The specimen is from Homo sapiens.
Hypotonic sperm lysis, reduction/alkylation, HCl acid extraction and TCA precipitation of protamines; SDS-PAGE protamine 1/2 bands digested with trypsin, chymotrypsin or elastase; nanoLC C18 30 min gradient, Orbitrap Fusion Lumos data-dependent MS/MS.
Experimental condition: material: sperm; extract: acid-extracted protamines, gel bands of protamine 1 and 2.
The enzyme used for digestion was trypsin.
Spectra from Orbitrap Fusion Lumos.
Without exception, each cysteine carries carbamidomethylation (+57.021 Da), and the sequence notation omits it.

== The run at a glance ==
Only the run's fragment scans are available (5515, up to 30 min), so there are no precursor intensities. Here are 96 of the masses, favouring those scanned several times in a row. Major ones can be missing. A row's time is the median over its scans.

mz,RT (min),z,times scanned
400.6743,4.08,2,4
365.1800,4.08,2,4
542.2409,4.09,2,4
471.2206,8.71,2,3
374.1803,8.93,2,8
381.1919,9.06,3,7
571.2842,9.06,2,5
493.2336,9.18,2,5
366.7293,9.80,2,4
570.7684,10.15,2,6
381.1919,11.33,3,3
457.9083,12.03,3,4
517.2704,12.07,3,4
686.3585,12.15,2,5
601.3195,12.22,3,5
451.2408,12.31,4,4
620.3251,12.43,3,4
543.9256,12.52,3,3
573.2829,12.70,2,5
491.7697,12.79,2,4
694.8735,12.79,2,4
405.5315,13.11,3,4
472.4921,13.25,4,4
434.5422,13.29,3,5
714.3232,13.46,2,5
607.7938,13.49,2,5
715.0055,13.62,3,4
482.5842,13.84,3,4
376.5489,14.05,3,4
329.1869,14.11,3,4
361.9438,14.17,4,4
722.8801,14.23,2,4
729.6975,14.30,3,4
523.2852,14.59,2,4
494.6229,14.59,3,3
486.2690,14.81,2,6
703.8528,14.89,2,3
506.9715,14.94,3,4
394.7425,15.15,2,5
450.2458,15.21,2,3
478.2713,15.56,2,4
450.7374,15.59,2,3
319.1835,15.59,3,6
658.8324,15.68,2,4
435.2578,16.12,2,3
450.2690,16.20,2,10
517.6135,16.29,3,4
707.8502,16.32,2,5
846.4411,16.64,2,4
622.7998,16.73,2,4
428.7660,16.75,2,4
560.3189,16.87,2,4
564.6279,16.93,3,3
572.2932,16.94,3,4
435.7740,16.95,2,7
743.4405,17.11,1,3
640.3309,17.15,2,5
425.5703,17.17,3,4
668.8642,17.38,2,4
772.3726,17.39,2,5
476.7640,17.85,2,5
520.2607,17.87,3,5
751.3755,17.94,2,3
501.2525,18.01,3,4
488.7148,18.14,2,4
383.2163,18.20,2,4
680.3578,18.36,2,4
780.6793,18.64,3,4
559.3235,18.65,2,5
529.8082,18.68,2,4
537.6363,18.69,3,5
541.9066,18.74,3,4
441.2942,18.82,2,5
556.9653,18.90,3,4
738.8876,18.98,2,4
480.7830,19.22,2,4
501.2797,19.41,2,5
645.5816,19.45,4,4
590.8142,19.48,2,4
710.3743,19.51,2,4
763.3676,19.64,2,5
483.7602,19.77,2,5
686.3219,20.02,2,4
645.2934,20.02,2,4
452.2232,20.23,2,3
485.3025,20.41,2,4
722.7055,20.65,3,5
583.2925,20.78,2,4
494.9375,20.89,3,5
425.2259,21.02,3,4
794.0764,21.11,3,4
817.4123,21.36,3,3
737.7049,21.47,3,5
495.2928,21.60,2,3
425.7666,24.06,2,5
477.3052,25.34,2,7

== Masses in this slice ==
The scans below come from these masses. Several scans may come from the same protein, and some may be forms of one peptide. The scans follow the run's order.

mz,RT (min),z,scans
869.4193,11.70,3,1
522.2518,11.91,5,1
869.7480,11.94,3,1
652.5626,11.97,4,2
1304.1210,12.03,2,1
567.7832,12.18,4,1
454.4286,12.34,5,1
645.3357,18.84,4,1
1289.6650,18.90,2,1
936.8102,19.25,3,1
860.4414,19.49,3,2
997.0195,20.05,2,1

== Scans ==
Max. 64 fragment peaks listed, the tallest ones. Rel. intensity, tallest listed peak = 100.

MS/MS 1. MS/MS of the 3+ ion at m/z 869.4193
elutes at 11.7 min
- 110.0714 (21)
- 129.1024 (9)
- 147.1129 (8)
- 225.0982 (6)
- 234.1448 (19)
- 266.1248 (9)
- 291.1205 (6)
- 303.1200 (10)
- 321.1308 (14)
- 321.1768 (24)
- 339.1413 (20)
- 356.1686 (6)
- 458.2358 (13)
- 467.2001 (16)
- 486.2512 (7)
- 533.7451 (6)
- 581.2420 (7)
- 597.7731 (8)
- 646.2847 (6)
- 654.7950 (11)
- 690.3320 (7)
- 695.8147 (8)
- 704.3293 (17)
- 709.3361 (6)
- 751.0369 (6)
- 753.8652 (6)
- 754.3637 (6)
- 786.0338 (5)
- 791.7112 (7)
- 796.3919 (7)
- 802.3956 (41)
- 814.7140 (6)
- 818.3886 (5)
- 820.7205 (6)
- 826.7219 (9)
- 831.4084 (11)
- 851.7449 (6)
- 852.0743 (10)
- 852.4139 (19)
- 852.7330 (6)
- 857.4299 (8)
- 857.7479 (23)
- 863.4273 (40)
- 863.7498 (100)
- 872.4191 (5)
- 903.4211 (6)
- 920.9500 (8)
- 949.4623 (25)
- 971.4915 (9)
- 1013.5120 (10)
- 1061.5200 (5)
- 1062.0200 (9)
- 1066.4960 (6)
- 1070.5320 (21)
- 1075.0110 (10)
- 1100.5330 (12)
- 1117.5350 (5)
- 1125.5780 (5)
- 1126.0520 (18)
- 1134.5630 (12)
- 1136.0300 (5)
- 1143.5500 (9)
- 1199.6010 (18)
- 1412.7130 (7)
Identified fragments: H immonium at 110.0714, y1-H2O at 129.1024, y1 at 147.1129, b4-H2O^2 at 225.0982, y2 at 234.1448, int HQ at 266.1248, b3-H2O at 321.1308, y3 at 321.1768, b3 at 339.1413, y4 at 458.2358, b4 at 467.2001, y8^2 at 486.2512, b9^2 at 533.7451, b5 at 581.2420, b10^2 at 597.7731, b11-NH3^2 at 646.2847, b11^2 at 654.7950, b12-NH3^2 at 695.8147, b12^2 at 704.3293, b6 at 709.3361, b13^2 at 753.8652, b13^2 M+1 at 754.3637, y20^3 at 802.3956, b14^2 at 818.3886, y21^3 at 831.4084, y14^2 at 852.4139, prec-NH3^3 at 863.7498, y7 at 872.4191, b8 at 903.4211, y15^2 at 920.9500, y16^2 at 949.4623, y8 at 971.4915, y17^2 at 1013.5120, y18-H2O^2 at 1061.5200, y18-NH3^2 at 1062.0200, y18^2 at 1070.5320, b18^2 at 1075.0110, y9 at 1100.5330, y19-NH3^2 at 1126.0520, y19^2 at 1134.5630, b19^2 at 1143.5500, y10 at 1199.6010, y12 at 1412.7130
Sequences that fit:
- NSHQNKGHYQNVVEVREEHSSK [0.99]
From: Semenogelin-1 (SEMG1, P04279)

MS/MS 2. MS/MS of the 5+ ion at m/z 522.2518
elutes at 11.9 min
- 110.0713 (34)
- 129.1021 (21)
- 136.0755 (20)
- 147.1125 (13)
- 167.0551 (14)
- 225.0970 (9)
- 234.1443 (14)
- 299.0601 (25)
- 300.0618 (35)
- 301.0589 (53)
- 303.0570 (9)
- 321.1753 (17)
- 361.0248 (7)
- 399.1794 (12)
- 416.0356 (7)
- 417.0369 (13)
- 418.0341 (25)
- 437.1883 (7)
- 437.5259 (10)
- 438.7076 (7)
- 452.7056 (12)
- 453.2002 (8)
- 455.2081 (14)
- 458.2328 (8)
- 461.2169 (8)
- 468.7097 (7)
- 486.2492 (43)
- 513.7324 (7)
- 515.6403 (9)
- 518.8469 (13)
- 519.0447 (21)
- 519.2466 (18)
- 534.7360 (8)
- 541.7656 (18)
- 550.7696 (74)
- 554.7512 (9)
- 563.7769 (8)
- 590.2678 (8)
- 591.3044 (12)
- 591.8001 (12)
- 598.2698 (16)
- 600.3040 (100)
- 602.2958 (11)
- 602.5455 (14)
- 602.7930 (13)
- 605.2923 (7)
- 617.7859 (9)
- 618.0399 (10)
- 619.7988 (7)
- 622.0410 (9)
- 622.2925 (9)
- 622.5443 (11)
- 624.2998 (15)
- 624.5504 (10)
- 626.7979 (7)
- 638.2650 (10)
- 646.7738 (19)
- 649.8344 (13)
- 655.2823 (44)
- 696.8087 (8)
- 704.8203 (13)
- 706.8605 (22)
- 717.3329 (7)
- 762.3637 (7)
Identified fragments: H immonium at 110.0713, y1-H2O at 129.1021, Y immonium at 136.0755, y1 at 147.1125, int SH at 225.0970, y2 at 234.1443, y3 at 321.1753, b10^3 at 399.1794, b11^3 at 437.1883, b11^3 M+1 at 437.5259, b8^2 at 452.7056, y4 at 458.2328, y8^2 at 486.2492, prec-NH3^5 at 518.8469, prec-NH3^5 M+1 at 519.0447, prec-NH3^5 M+2 at 519.2466, y9-H2O^2 at 541.7656, y9^2 at 550.7696, y10-H2O^2 at 591.3044, y10-NH3^2 at 591.8001, b10^2 at 598.2698, y10^2 at 600.3040, b11-NH3^2 at 646.7738, y11^2 at 649.8344, b11^2 at 655.2823, b12^2 at 704.8203, y12^2 at 706.8605, b18^3 at 717.3329, y13-NH3^2 at 762.3637
Sequences that fit:
- N[Deamidated]SHQNKGHYQNVVEVREEHSSK [0.45]
- NSHQN[Deamidated]KGHYQNVVEVREEHSSK [0.25]
- NSHQ[Deamidated]NKGHYQNVVEVREEHSSK [0.15]
The doubt is over which residue is modified.
From: Semenogelin-1 (SEMG1, P04279)

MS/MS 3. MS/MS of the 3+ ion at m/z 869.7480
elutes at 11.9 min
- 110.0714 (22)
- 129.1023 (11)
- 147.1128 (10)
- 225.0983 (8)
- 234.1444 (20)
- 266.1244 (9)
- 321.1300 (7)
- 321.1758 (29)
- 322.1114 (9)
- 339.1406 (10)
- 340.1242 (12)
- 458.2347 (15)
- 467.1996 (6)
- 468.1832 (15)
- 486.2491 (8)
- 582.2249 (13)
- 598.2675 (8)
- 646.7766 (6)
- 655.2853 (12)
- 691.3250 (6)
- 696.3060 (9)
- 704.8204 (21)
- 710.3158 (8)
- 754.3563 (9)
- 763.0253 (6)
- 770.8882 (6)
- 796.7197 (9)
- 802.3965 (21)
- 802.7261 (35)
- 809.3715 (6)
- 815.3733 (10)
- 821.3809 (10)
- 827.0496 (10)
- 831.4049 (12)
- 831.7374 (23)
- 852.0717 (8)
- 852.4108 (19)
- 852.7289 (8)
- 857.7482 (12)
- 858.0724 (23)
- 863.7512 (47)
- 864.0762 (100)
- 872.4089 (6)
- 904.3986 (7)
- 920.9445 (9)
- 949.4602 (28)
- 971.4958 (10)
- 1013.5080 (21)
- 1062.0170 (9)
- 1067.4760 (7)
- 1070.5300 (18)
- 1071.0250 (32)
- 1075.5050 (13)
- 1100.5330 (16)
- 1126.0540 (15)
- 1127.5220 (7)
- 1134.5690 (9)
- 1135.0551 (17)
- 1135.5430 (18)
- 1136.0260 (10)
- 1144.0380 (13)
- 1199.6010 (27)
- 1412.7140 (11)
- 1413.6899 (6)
Compared with scan 1, this peptide measures about 0.99 Da heavier. Recurring here: that scan's y8^2, y9, y10, y12, y14^2, y15^2, y16^2 and y17^2. Moved by the same mass, divided by the ion's charge: that scan's b5 to 582.2249, b6 to 710.3158, b8 to 904.3986, b10^2 to 598.2675, b11^2 to 655.2853.
Identified fragments: H immonium at 110.0714, y1-H2O at 129.1023, y1 at 147.1128, b4-H2O^2 at 225.0983, y2 at 234.1444, int HQ at 266.1244, b3-H2O at 321.1300, y3 at 321.1758, b3-NH3 at 322.1114, b3 at 339.1406, y4 at 458.2347, b4 at 467.1996, int SHQN[Deamidated] at 468.1832, y8^2 at 486.2491, b5 at 582.2249, b10^2 at 598.2675, b11-NH3^2 at 646.7766, b11^2 at 655.2853, b12-NH3^2 at 696.3060, b12^2 at 704.8204, b6 at 710.3158, b13^2 at 754.3563, y13^2 at 770.8882, y20^3 at 802.7261, y21^3 at 831.7374, y14^2 at 852.4108, prec-H2O^3 at 863.7512, prec-NH3^3 at 864.0762, b8 at 904.3986, y15^2 at 920.9445, y16^2 at 949.4602, y8 at 971.4958, y17^2 at 1013.5080, y18-H2O^2 at 1062.0170, b9 at 1067.4760, y18^2 at 1071.0250, b18^2 at 1075.5050, y9 at 1100.5330, y19-H2O^2 at 1126.0540, y19^2 at 1135.0551, b19^2 at 1144.0380, y10 at 1199.6010, y12 at 1412.7140
Sequences that fit:
- NSHQN[Deamidated]KGHYQNVVEVREEHSSK [0.55]
- NSHQ[Deamidated]NKGHYQNVVEVREEHSSK [0.25]
- N[Deamidated]SHQNKGHYQNVVEVREEHSSK [0.15]
The doubt is over which residue is modified.
From: Semenogelin-1 (SEMG1, P04279)

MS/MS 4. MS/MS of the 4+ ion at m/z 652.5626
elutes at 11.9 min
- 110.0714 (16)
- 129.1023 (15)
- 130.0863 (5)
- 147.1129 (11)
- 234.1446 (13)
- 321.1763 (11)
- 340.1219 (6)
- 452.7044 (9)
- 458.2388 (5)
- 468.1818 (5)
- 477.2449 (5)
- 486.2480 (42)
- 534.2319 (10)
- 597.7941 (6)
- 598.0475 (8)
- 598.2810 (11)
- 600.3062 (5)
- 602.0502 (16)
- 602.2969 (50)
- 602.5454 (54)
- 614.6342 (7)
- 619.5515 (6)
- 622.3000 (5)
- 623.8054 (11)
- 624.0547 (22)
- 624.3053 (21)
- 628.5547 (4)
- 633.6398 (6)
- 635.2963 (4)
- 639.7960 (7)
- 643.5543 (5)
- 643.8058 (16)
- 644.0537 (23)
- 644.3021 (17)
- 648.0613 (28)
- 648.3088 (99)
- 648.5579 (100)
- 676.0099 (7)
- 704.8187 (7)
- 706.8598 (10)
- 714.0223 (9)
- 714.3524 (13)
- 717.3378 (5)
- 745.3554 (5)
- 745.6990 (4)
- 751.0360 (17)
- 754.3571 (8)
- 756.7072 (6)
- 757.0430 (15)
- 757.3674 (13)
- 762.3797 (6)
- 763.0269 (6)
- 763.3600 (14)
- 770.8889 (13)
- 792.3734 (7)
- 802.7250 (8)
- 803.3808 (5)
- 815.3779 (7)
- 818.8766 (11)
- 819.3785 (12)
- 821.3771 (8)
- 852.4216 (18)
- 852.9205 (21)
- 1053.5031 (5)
Compared with scan 1, this peptide measures about 0.99 Da heavier. Recurring here: that scan's y1, y2, y3, y4, y8^2 and y14^2. Moved by the same mass, divided by the ion's charge: scan 1's b3 to 340.1219, b4 to 468.1818, b9^2 to 534.2319, b12^2 to 704.8187, b13^2 to 754.3571.
Identified fragments: H immonium at 110.0714, y1-H2O at 129.1023, y1-NH3 at 130.0863, y1 at 147.1129, y2 at 234.1446, y3 at 321.1763, b3 at 340.1219, b8^2 at 452.7044, y4 at 458.2388, b4 at 468.1818, y8-H2O^2 at 477.2449, y8^2 at 486.2480, b9^2 at 534.2319, y10^2 at 600.3062, y20^4 at 602.0502, y21^4 at 623.8054, y21^4 M+1 at 624.0547, y21^4 M+2 at 624.3053, prec-H2O^4 at 648.0613, prec-NH3^4 at 648.3088, prec-NH3^4 M+1 at 648.5579, y17^3 at 676.0099, b12^2 at 704.8187, y12^2 at 706.8598, y18^3 at 714.0223, y18^3 M+1 at 714.3524, b18^3 at 717.3378, b13-H2O^2 at 745.3554, b13^2 at 754.3571, y19^3 at 756.7072, y19^3 M+1 at 757.0430, y13-NH3^2 at 762.3797, b19^3 at 763.0269, b19^3 M+1 at 763.3600, y13^2 at 770.8889, b14^2 at 818.8766, b14^2 M+1 at 819.3785, y14^2 at 852.4216, y14^2 M+1 at 852.9205
Sequences that fit:
- N[Deamidated]SHQNKGHYQNVVEVREEHSSK [0.85]
- NSHQ[Deamidated]NKGHYQNVVEVREEHSSK [0.10]
The doubt is over which residue is modified.
From: Semenogelin-1 (SEMG1, P04279)

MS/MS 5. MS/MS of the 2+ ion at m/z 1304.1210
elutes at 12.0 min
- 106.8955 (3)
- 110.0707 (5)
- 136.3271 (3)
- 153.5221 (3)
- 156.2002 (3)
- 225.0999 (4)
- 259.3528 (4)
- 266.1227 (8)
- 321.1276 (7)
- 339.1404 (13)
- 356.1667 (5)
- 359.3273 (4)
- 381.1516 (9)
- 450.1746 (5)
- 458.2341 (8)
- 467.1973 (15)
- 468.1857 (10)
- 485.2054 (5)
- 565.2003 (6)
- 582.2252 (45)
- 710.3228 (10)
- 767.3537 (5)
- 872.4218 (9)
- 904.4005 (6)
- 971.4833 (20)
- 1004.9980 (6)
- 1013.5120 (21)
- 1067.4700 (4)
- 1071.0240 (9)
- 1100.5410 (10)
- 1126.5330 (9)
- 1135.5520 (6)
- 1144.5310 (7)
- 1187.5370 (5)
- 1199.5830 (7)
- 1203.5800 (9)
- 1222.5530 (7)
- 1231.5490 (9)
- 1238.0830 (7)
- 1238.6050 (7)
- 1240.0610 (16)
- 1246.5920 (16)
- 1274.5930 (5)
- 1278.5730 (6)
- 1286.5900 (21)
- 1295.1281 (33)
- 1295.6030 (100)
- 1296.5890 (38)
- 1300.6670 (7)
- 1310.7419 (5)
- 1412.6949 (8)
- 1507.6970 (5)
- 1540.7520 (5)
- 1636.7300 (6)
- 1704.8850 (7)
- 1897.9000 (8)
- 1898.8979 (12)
Relative to scan 1, the neutral mass is about 0.99 Da heavier. Shared peaks include that scan's b4, y4, y7, y8, y9, y10, y12 and y17^2. Shifted by that mass, divided by the ion's charge: scan 1's b5 to 582.2252, b6 to 710.3228, b8 to 904.4005, y18^2 to 1071.0240.
Identified fragments: H immonium at 110.0707, int SH at 225.0999, int HQ at 266.1227, b3-H2O at 321.1276, b3 at 339.1404, int HQN[Deamidated] at 381.1516, b4-NH3 at 450.1746, y4 at 458.2341, b4 at 467.1973, int SHQN[Deamidated] at 468.1857, b5-NH3 at 565.2003, b5 at 582.2252, b6 at 710.3228, b7 at 767.3537, y7 at 872.4218, b8 at 904.4005, y8 at 971.4833, y17-NH3^2 at 1004.9980, y17^2 at 1013.5120, b9 at 1067.4700, y18^2 at 1071.0240, y9 at 1100.5410, y19-NH3^2 at 1126.5330, b20^2 at 1187.5370, y10 at 1199.5830, y20^2 at 1203.5800, b21-NH3^2 at 1222.5530, y21-H2O^2 at 1238.0830, y21-NH3^2 at 1238.6050, prec-H2O^2 at 1295.1281, prec-NH3^2 at 1295.6030, y12 at 1412.6949, b13 at 1507.6970, y13 at 1540.7520, b14 at 1636.7300, y16 at 1897.9000, y16 M+1 at 1898.8979
Sequences that fit:
- NSHQN[Deamidated]KGHYQNVVEVREEHSSK [0.98]
From: Semenogelin-1 (SEMG1, P04279)

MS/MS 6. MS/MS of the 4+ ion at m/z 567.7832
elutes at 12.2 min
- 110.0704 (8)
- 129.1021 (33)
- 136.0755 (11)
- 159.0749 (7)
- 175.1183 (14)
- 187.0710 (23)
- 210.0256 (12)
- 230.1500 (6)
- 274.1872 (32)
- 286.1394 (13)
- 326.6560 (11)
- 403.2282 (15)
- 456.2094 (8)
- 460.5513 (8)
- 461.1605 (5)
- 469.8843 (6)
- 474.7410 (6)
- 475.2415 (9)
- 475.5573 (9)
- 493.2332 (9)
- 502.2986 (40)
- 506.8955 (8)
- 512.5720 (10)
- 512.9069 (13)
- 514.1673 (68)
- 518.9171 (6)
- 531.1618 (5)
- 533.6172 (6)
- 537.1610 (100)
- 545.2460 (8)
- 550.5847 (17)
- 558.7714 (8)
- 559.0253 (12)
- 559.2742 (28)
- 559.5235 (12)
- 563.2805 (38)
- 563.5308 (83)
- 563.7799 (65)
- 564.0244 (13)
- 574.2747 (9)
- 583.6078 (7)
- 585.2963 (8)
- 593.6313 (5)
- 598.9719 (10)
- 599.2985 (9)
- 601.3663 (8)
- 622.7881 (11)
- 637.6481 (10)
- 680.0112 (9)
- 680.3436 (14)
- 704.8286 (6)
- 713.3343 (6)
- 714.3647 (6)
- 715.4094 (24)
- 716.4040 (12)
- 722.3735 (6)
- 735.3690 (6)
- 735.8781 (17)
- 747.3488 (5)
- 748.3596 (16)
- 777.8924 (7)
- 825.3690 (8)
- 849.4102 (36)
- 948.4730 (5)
Identified fragments: H immonium at 110.0704, Y immonium at 136.0755, y1 at 175.1183, y2 at 274.1872, y3 at 403.2282, b4-NH3 at 456.2094, y4 at 502.2986, prec-H2O^4 at 563.2805, prec-NH3^4 at 563.5308, y9-NH3^2 at 563.7799, y15^3 at 599.2985, y5 at 601.3663, b11-H2O^2 at 622.7881, y17^3 at 680.0112, y17^3 M+1 at 680.3436, b12^2 at 713.3343, y6 at 715.4094, y12^2 at 722.3735, y13-NH3^2 at 777.8924
Sequences that fit:
- ETKNSHQN[Deamidated]KGHYQNVVEVR [0.50]
- ETKN[Deamidated]SHQNKGHYQNVVEVR [0.20]
- ETKNSHQNKGHYQ[Deamidated]NVVEVR [0.15]
- ETKNSHQ[Deamidated]NKGHYQNVVEVR [0.05]
The doubt is over which residue is modified.
From: Semenogelin-1 (SEMG1, P04279)

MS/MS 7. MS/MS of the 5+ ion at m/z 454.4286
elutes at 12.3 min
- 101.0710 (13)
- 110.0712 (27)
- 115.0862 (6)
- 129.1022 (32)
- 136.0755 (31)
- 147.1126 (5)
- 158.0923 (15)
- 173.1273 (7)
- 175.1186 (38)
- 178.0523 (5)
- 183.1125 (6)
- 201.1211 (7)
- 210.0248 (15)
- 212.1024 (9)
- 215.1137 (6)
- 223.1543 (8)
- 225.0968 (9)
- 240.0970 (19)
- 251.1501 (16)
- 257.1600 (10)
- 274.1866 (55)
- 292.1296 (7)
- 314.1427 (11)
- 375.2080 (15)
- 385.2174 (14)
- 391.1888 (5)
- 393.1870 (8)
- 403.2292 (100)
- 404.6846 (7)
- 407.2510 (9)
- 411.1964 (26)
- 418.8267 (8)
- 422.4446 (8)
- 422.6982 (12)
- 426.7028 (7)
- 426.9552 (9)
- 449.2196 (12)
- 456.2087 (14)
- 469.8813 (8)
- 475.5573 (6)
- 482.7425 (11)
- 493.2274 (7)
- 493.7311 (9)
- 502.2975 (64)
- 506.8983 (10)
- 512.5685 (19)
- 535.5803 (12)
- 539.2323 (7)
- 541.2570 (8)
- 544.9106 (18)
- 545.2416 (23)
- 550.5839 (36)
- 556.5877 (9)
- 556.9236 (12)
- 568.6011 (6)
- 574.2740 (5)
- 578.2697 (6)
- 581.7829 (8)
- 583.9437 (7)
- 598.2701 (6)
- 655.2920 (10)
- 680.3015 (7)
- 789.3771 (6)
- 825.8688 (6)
Identified fragments: Q immonium at 101.0710, H immonium at 110.0712, Y immonium at 136.0755, y1-NH3 at 158.0923, y1 at 175.1186, int SH at 225.0968, y2-NH3 at 257.1600, y2 at 274.1866, int YQ at 292.1296, b8^3 at 314.1427, y3-H2O at 385.2174, y3 at 403.2292, b7-H2O^2 at 404.6846, b4-H2O at 456.2087, y4 at 502.2975, b14^3 at 556.5877, b14^3 M+1 at 556.9236, b6-H2O at 680.3015, b14-NH3^2 at 825.8688
Sequences that fit:
- ETKN[Deamidated]SHQNKGHYQNVVEVR [0.55]
- ETKNSHQN[Deamidated]KGHYQNVVEVR [0.10]
- ETKNSHQNKGHYQ[Deamidated]NVVEVR [0.05]
- ETKNSHQNKGHYQN[Deamidated]VVEVR [0.05]
The doubt is over which residue is modified.
From: Semenogelin-1 (SEMG1, P04279), if the peptide is right

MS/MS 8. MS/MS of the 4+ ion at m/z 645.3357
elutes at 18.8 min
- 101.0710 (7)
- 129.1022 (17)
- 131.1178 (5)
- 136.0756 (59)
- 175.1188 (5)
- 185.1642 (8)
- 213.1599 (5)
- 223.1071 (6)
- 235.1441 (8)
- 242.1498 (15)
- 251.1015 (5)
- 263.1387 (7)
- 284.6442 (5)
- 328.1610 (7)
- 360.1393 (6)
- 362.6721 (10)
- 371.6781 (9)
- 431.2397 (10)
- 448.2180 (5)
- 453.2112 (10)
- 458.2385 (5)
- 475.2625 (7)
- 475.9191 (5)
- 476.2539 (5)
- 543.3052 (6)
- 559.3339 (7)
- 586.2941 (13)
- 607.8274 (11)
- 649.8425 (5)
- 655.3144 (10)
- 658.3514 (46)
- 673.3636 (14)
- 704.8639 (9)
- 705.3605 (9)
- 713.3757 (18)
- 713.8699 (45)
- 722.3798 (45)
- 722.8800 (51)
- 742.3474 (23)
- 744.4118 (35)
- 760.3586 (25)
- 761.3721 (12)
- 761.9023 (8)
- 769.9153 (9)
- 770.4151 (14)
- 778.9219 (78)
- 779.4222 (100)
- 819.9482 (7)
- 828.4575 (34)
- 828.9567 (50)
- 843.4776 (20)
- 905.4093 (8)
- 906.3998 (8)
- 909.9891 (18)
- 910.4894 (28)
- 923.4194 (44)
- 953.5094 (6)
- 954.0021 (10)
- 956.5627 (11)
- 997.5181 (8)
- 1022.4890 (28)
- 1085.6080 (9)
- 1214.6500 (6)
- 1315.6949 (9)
Identified fragments: Q immonium at 101.0710, Y immonium at 136.0756, y1 at 175.1188, int VL-CO at 185.1642, int VL at 213.1599, int SY-CO at 223.1071, int YV-CO at 235.1441, int LQ at 242.1498, int SY at 251.1015, int YV at 263.1387, b6-H2O^2 at 284.6442, b7-H2O^2 at 328.1610, int TEE at 360.1393, b8-H2O^2 at 371.6781, y3 at 431.2397, b9-H2O^2 at 453.2112, b5 at 458.2385, y9^2 at 543.3052, y4 at 559.3339, b6 at 586.2941, y10^2 at 607.8274, y11-NH3^2 at 649.8425, b7-H2O at 655.3144, y11^2 at 658.3514, y12-H2O^2 at 713.3757, y12-NH3^2 at 713.8699, y12^2 at 722.3798, y12^2 M+1 at 722.8800, b8-H2O at 742.3474, y6 at 744.4118, b8 at 760.3586, y13-H2O^2 at 769.9153, y13-NH3^2 at 770.4151, y13^2 at 778.9219, y13^2 M+1 at 779.4222, y14-NH3^2 at 819.9482, y14^2 at 828.4575, y14^2 M+1 at 828.9567, y7 at 843.4776, b9-H2O at 905.4093, b9-NH3 at 906.3998, y15^2 at 909.9891, y15^2 M+1 at 910.4894, b9 at 923.4194, y16^2 at 953.5094, y8 at 956.5627, b10 at 1022.4890, y9 at 1085.6080, y10 at 1214.6500, y11 at 1315.6949
Sequences that fit:
- KQGGSQSSYVLQTEELVANKQQR [0.99]
From: Semenogelin-1 (SEMG1, P04279)

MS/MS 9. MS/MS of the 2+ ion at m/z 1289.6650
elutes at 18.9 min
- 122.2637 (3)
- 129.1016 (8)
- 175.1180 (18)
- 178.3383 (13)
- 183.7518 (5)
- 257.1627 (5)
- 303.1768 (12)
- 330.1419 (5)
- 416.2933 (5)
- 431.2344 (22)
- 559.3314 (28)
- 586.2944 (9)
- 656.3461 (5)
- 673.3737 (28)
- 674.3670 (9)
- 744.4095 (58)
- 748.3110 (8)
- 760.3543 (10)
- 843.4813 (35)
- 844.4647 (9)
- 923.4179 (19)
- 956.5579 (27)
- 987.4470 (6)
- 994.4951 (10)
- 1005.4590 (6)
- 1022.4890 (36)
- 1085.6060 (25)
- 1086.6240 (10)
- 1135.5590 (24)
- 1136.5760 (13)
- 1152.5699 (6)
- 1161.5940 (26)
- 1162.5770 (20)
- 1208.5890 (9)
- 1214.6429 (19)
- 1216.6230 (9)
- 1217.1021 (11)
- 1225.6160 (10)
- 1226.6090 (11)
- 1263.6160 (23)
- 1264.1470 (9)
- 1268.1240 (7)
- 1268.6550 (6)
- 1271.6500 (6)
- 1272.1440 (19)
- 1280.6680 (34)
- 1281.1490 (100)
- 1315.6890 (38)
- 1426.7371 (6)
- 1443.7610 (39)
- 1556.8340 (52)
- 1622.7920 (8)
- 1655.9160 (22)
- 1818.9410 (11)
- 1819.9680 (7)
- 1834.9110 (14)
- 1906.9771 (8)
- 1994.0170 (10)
The same neutral mass as scan 8, at another charge and at about the same time. Recurring here: scan 8's y3, y4, y6, y7, y8, y9, y10 and y11.
Identified fragments: y1 at 175.1180, b2 at 257.1627, y2 at 303.1768, int QGGS at 330.1419, y3 at 431.2344, y4 at 559.3314, b6 at 586.2944, y5-NH3 at 656.3461, y5 at 673.3737, y6 at 744.4095, b8 at 760.3543, y7 at 843.4813, b9 at 923.4179, y8 at 956.5579, a10 at 994.4951, b10-NH3 at 1005.4590, b10 at 1022.4890, y9 at 1085.6060, b11 at 1135.5590, y21-H2O^2 at 1152.5699, y21^2 at 1161.5940, y10 at 1214.6429, y22-H2O^2 at 1216.6230, y22-NH3^2 at 1217.1021, y22^2 at 1225.6160, b12 at 1263.6160, prec-H2O^2 at 1280.6680, prec-NH3^2 at 1281.1490, y11 at 1315.6890, y12-NH3 at 1426.7371, y12 at 1443.7610, y13 at 1556.8340, b15 at 1622.7920, y14 at 1655.9160, y15 at 1818.9410, b17 at 1834.9110
Sequences that fit:
- KQGGSQSSYVLQTEELVANKQQR [0.99]
From: Semenogelin-1 (SEMG1, P04279)

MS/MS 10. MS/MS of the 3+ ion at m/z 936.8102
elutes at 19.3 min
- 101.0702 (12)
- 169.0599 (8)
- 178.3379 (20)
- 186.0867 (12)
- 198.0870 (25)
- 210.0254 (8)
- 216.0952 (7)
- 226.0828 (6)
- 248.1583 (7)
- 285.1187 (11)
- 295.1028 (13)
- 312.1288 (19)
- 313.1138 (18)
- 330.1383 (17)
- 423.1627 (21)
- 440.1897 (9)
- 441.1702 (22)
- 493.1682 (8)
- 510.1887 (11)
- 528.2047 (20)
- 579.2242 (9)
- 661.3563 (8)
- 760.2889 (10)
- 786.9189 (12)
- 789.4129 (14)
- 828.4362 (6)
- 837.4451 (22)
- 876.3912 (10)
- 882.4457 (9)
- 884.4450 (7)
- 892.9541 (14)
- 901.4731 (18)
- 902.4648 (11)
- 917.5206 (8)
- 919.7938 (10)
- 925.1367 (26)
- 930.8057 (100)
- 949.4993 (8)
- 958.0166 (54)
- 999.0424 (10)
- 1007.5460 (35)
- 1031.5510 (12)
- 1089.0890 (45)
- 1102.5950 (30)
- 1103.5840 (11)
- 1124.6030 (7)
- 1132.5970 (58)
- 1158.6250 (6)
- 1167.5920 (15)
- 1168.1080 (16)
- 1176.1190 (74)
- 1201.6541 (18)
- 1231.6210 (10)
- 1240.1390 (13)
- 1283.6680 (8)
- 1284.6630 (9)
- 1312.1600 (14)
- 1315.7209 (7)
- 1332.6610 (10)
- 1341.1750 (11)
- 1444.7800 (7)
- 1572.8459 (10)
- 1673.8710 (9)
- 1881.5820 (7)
Identified fragments: a1 at 101.0702, b2-NH3 at 169.0599, b2 at 186.0867, int SQ-H2O at 198.0870, int SQ at 216.0952, b3-NH3 at 226.0828, y2 at 248.1583, b4-H2O at 312.1288, b4-NH3 at 313.1138, b4 at 330.1383, b5-H2O at 440.1897, b5-NH3 at 441.1702, b6-NH3 at 528.2047, y5 at 661.3563, y13^2 at 786.9189, y6 at 789.4129, y14-H2O^2 at 828.4362, y14^2 at 837.4451, b9-H2O at 876.3912, y15-NH3^2 at 892.9541, y15^2 at 901.4731, y7 at 917.5206, prec-H2O^3 at 930.8057, y16-NH3^2 at 949.4993, y16^2 at 958.0166, y17-NH3^2 at 999.0424, y17^2 at 1007.5460, y8 at 1031.5510, y18^2 at 1089.0890, y9 at 1102.5950, y19^2 at 1132.5970, y20-NH3^2 at 1167.5920, y20^2 at 1176.1190, y10 at 1201.6541, y21-NH3^2 at 1231.6210, y21^2 at 1240.1390, y22^2 at 1283.6680, y23^2 at 1312.1600, y13 at 1572.8459, y14 at 1673.8710
Sequences that fit:
- QGGSQSSYVLQTEELVANKQQRETK [0.99]
From: Semenogelin-1 (SEMG1, P04279)

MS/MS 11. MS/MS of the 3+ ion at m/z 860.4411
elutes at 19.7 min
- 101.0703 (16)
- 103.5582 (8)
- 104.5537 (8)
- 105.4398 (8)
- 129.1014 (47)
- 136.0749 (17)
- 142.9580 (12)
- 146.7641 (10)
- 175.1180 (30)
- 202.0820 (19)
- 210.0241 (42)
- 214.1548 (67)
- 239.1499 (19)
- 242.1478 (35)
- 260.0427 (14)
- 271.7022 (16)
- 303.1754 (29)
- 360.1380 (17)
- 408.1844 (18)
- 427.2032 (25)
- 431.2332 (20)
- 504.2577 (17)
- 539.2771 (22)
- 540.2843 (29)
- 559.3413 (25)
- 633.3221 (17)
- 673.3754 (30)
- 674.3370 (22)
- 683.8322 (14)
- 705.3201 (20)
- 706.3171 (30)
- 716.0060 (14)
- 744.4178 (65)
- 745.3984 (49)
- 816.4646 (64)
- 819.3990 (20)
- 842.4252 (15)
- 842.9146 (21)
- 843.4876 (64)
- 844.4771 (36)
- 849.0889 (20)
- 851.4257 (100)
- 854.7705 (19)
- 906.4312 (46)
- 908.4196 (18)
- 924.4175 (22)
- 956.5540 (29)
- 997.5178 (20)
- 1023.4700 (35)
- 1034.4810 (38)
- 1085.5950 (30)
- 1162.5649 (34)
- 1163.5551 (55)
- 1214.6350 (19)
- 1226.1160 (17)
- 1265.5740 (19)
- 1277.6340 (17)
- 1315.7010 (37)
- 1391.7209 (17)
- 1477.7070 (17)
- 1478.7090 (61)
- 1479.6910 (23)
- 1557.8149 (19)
Identified fragments: Q immonium at 101.0703, Y immonium at 136.0749, y1 at 175.1180, int GGS at 202.0820, b2-H2O at 239.1499, y2 at 303.1754, int TEE at 360.1380, y3 at 431.2332, y4 at 559.3413, y5 at 673.3754, b13-H2O^2 at 674.3370, y6 at 744.4178, y7 at 843.4876, prec-NH3^3 at 854.7705, b9 at 924.4175, y8 at 956.5540, b10 at 1023.4700, y9 at 1085.5950, y10 at 1214.6350, y22^2 at 1226.1160, y11 at 1315.7010, b14-NH3 at 1477.7070
Sequences that fit:
- KQGGSQ[Deamidated]SSYVLQTEELVANKQQR [0.35]
- KQ[Deamidated]GGSQSSYVLQTEELVANKQQR [0.25]
- KQGGSQSSYVLQ[Deamidated]TEELVANKQQR [0.20]
The doubt is over which residue is modified.
From: Semenogelin-1 (SEMG1, P04279), if the peptide is right

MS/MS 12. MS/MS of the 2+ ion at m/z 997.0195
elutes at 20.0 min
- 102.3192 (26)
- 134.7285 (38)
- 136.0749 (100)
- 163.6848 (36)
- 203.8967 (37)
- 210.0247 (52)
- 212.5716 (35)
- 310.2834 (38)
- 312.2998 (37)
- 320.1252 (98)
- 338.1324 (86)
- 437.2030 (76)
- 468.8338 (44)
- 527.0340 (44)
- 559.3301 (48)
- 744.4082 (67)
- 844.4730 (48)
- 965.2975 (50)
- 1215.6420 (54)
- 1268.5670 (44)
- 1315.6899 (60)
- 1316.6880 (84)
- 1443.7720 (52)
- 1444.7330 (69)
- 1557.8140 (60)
Against scan 8, the neutral mass is about 585.29 Da lighter. Shared peaks include that scan's y4, y6 and y11. Shifted by that mass: scan 8's b9 to 338.1324 (b3 here), b10 to 437.2030 (b4 here).
Identified fragments: Y immonium at 136.0749, b3-H2O at 320.1252, b3 at 338.1324, b4 at 437.2030, y4 at 559.3301, y6 at 744.4082, y11 at 1315.6899, y11 M+1 at 1316.6880, y12 at 1443.7720
Sequences that fit:
- SSYVLQTEELVANKQQR [0.90]
From: Semenogelin-1 (SEMG1, P04279)

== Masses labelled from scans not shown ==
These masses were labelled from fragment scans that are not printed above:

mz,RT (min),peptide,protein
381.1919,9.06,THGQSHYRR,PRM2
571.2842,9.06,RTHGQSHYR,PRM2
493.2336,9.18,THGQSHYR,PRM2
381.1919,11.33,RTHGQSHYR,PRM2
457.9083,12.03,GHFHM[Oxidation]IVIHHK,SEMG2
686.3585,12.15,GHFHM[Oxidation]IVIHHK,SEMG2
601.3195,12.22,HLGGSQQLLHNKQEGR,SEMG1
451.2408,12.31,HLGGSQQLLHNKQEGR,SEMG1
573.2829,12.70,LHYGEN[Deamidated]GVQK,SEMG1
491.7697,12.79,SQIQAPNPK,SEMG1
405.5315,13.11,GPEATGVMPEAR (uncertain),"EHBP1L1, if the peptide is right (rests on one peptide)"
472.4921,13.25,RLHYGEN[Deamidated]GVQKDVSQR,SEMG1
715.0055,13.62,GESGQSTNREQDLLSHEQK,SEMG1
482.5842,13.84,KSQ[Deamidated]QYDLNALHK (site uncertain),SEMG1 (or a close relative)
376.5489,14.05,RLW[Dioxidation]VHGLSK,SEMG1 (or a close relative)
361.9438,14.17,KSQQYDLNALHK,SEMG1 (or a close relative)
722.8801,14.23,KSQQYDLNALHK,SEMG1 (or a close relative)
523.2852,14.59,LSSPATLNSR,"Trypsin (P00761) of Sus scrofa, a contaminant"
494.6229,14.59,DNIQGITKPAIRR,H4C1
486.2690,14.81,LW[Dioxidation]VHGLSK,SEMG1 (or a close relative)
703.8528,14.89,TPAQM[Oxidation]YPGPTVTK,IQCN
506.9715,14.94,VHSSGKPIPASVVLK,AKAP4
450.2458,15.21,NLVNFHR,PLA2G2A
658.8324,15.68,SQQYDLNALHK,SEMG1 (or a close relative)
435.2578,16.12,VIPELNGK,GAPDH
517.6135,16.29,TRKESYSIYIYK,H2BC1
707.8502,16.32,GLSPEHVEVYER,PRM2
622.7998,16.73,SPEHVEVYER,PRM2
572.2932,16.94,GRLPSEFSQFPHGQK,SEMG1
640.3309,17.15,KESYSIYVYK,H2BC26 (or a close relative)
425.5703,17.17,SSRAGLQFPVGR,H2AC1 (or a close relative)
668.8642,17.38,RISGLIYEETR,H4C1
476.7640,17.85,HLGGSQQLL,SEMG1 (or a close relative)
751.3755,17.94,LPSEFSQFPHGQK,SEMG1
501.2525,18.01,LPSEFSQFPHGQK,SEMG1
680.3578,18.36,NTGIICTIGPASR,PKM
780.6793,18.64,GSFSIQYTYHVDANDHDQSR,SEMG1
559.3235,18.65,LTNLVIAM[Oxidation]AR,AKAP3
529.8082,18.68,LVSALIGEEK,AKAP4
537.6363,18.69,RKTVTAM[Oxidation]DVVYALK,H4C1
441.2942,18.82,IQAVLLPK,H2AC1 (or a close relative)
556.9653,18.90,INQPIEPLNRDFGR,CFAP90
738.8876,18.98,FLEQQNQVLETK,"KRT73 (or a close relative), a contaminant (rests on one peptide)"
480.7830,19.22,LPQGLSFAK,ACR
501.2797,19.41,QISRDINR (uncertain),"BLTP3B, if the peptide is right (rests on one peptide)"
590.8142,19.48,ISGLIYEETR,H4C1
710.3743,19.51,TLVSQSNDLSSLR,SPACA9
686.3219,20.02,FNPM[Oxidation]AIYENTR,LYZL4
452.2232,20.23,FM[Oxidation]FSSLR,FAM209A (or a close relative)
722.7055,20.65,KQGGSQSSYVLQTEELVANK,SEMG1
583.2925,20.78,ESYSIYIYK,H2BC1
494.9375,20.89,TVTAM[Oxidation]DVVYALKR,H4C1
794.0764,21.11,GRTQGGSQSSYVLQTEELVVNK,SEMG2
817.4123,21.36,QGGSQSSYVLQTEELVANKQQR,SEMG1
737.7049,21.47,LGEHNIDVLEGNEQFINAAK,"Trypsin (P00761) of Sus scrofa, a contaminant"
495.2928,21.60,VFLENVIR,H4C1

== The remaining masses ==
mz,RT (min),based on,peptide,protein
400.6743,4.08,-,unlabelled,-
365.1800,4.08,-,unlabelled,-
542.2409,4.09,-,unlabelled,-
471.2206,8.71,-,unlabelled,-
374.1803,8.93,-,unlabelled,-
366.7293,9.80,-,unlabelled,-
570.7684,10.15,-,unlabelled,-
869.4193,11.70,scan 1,NSHQNKGHYQNVVEVREEHSSK,SEMG1
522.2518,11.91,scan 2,N[Deamidated]SHQNKGHYQNVVEVREEHSSK (site uncertain),SEMG1
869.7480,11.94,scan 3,NSHQN[Deamidated]KGHYQNVVEVREEHSSK (site uncertain),SEMG1
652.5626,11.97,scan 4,N[Deamidated]SHQNKGHYQNVVEVREEHSSK (site uncertain),SEMG1
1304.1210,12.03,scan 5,NSHQN[Deamidated]KGHYQNVVEVREEHSSK,SEMG1
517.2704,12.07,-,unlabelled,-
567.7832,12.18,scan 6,ETKNSHQN[Deamidated]KGHYQNVVEVR (site uncertain),SEMG1
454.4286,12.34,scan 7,ETKN[Deamidated]SHQNKGHYQNVVEVR (uncertain),"SEMG1, if the peptide is right"
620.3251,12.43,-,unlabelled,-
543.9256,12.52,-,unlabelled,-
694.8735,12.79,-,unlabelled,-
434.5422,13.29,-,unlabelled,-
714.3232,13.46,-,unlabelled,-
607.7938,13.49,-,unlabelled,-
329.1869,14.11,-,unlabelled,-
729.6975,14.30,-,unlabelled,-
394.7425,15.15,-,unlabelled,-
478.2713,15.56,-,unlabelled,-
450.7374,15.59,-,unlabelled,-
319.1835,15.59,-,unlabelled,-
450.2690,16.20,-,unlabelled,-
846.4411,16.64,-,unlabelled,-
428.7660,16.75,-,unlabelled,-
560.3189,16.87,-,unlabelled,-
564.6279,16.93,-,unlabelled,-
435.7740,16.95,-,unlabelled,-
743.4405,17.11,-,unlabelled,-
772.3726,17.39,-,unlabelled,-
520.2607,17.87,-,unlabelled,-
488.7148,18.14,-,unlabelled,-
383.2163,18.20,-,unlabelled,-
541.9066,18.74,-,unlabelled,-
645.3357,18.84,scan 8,KQGGSQSSYVLQTEELVANKQQR,SEMG1
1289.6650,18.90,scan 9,KQGGSQSSYVLQTEELVANKQQR,SEMG1
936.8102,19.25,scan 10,QGGSQSSYVLQTEELVANKQQRETK,SEMG1
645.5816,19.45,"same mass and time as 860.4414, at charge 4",KQGGSQ[Deamidated]SSYVLQTEELVANKQQR (only a guess),"SEMG1, if the peptide is right"
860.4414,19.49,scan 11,KQGGSQ[Deamidated]SSYVLQTEELVANKQQR (only a guess),"SEMG1, if the peptide is right"
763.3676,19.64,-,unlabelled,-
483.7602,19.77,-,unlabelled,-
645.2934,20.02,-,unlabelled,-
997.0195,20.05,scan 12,SSYVLQTEELVANKQQR,SEMG1
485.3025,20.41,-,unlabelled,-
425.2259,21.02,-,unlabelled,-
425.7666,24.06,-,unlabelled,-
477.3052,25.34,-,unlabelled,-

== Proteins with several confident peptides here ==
- Scans 1, 2, 3, 4, 5, 6, 8, 9, 10 and 12: 5 peptides of Semenogelin-1 (SEMG1, P04279). These scans cover residues 186-233 of its 462 residues. Scans 7 and 11 may belong here too.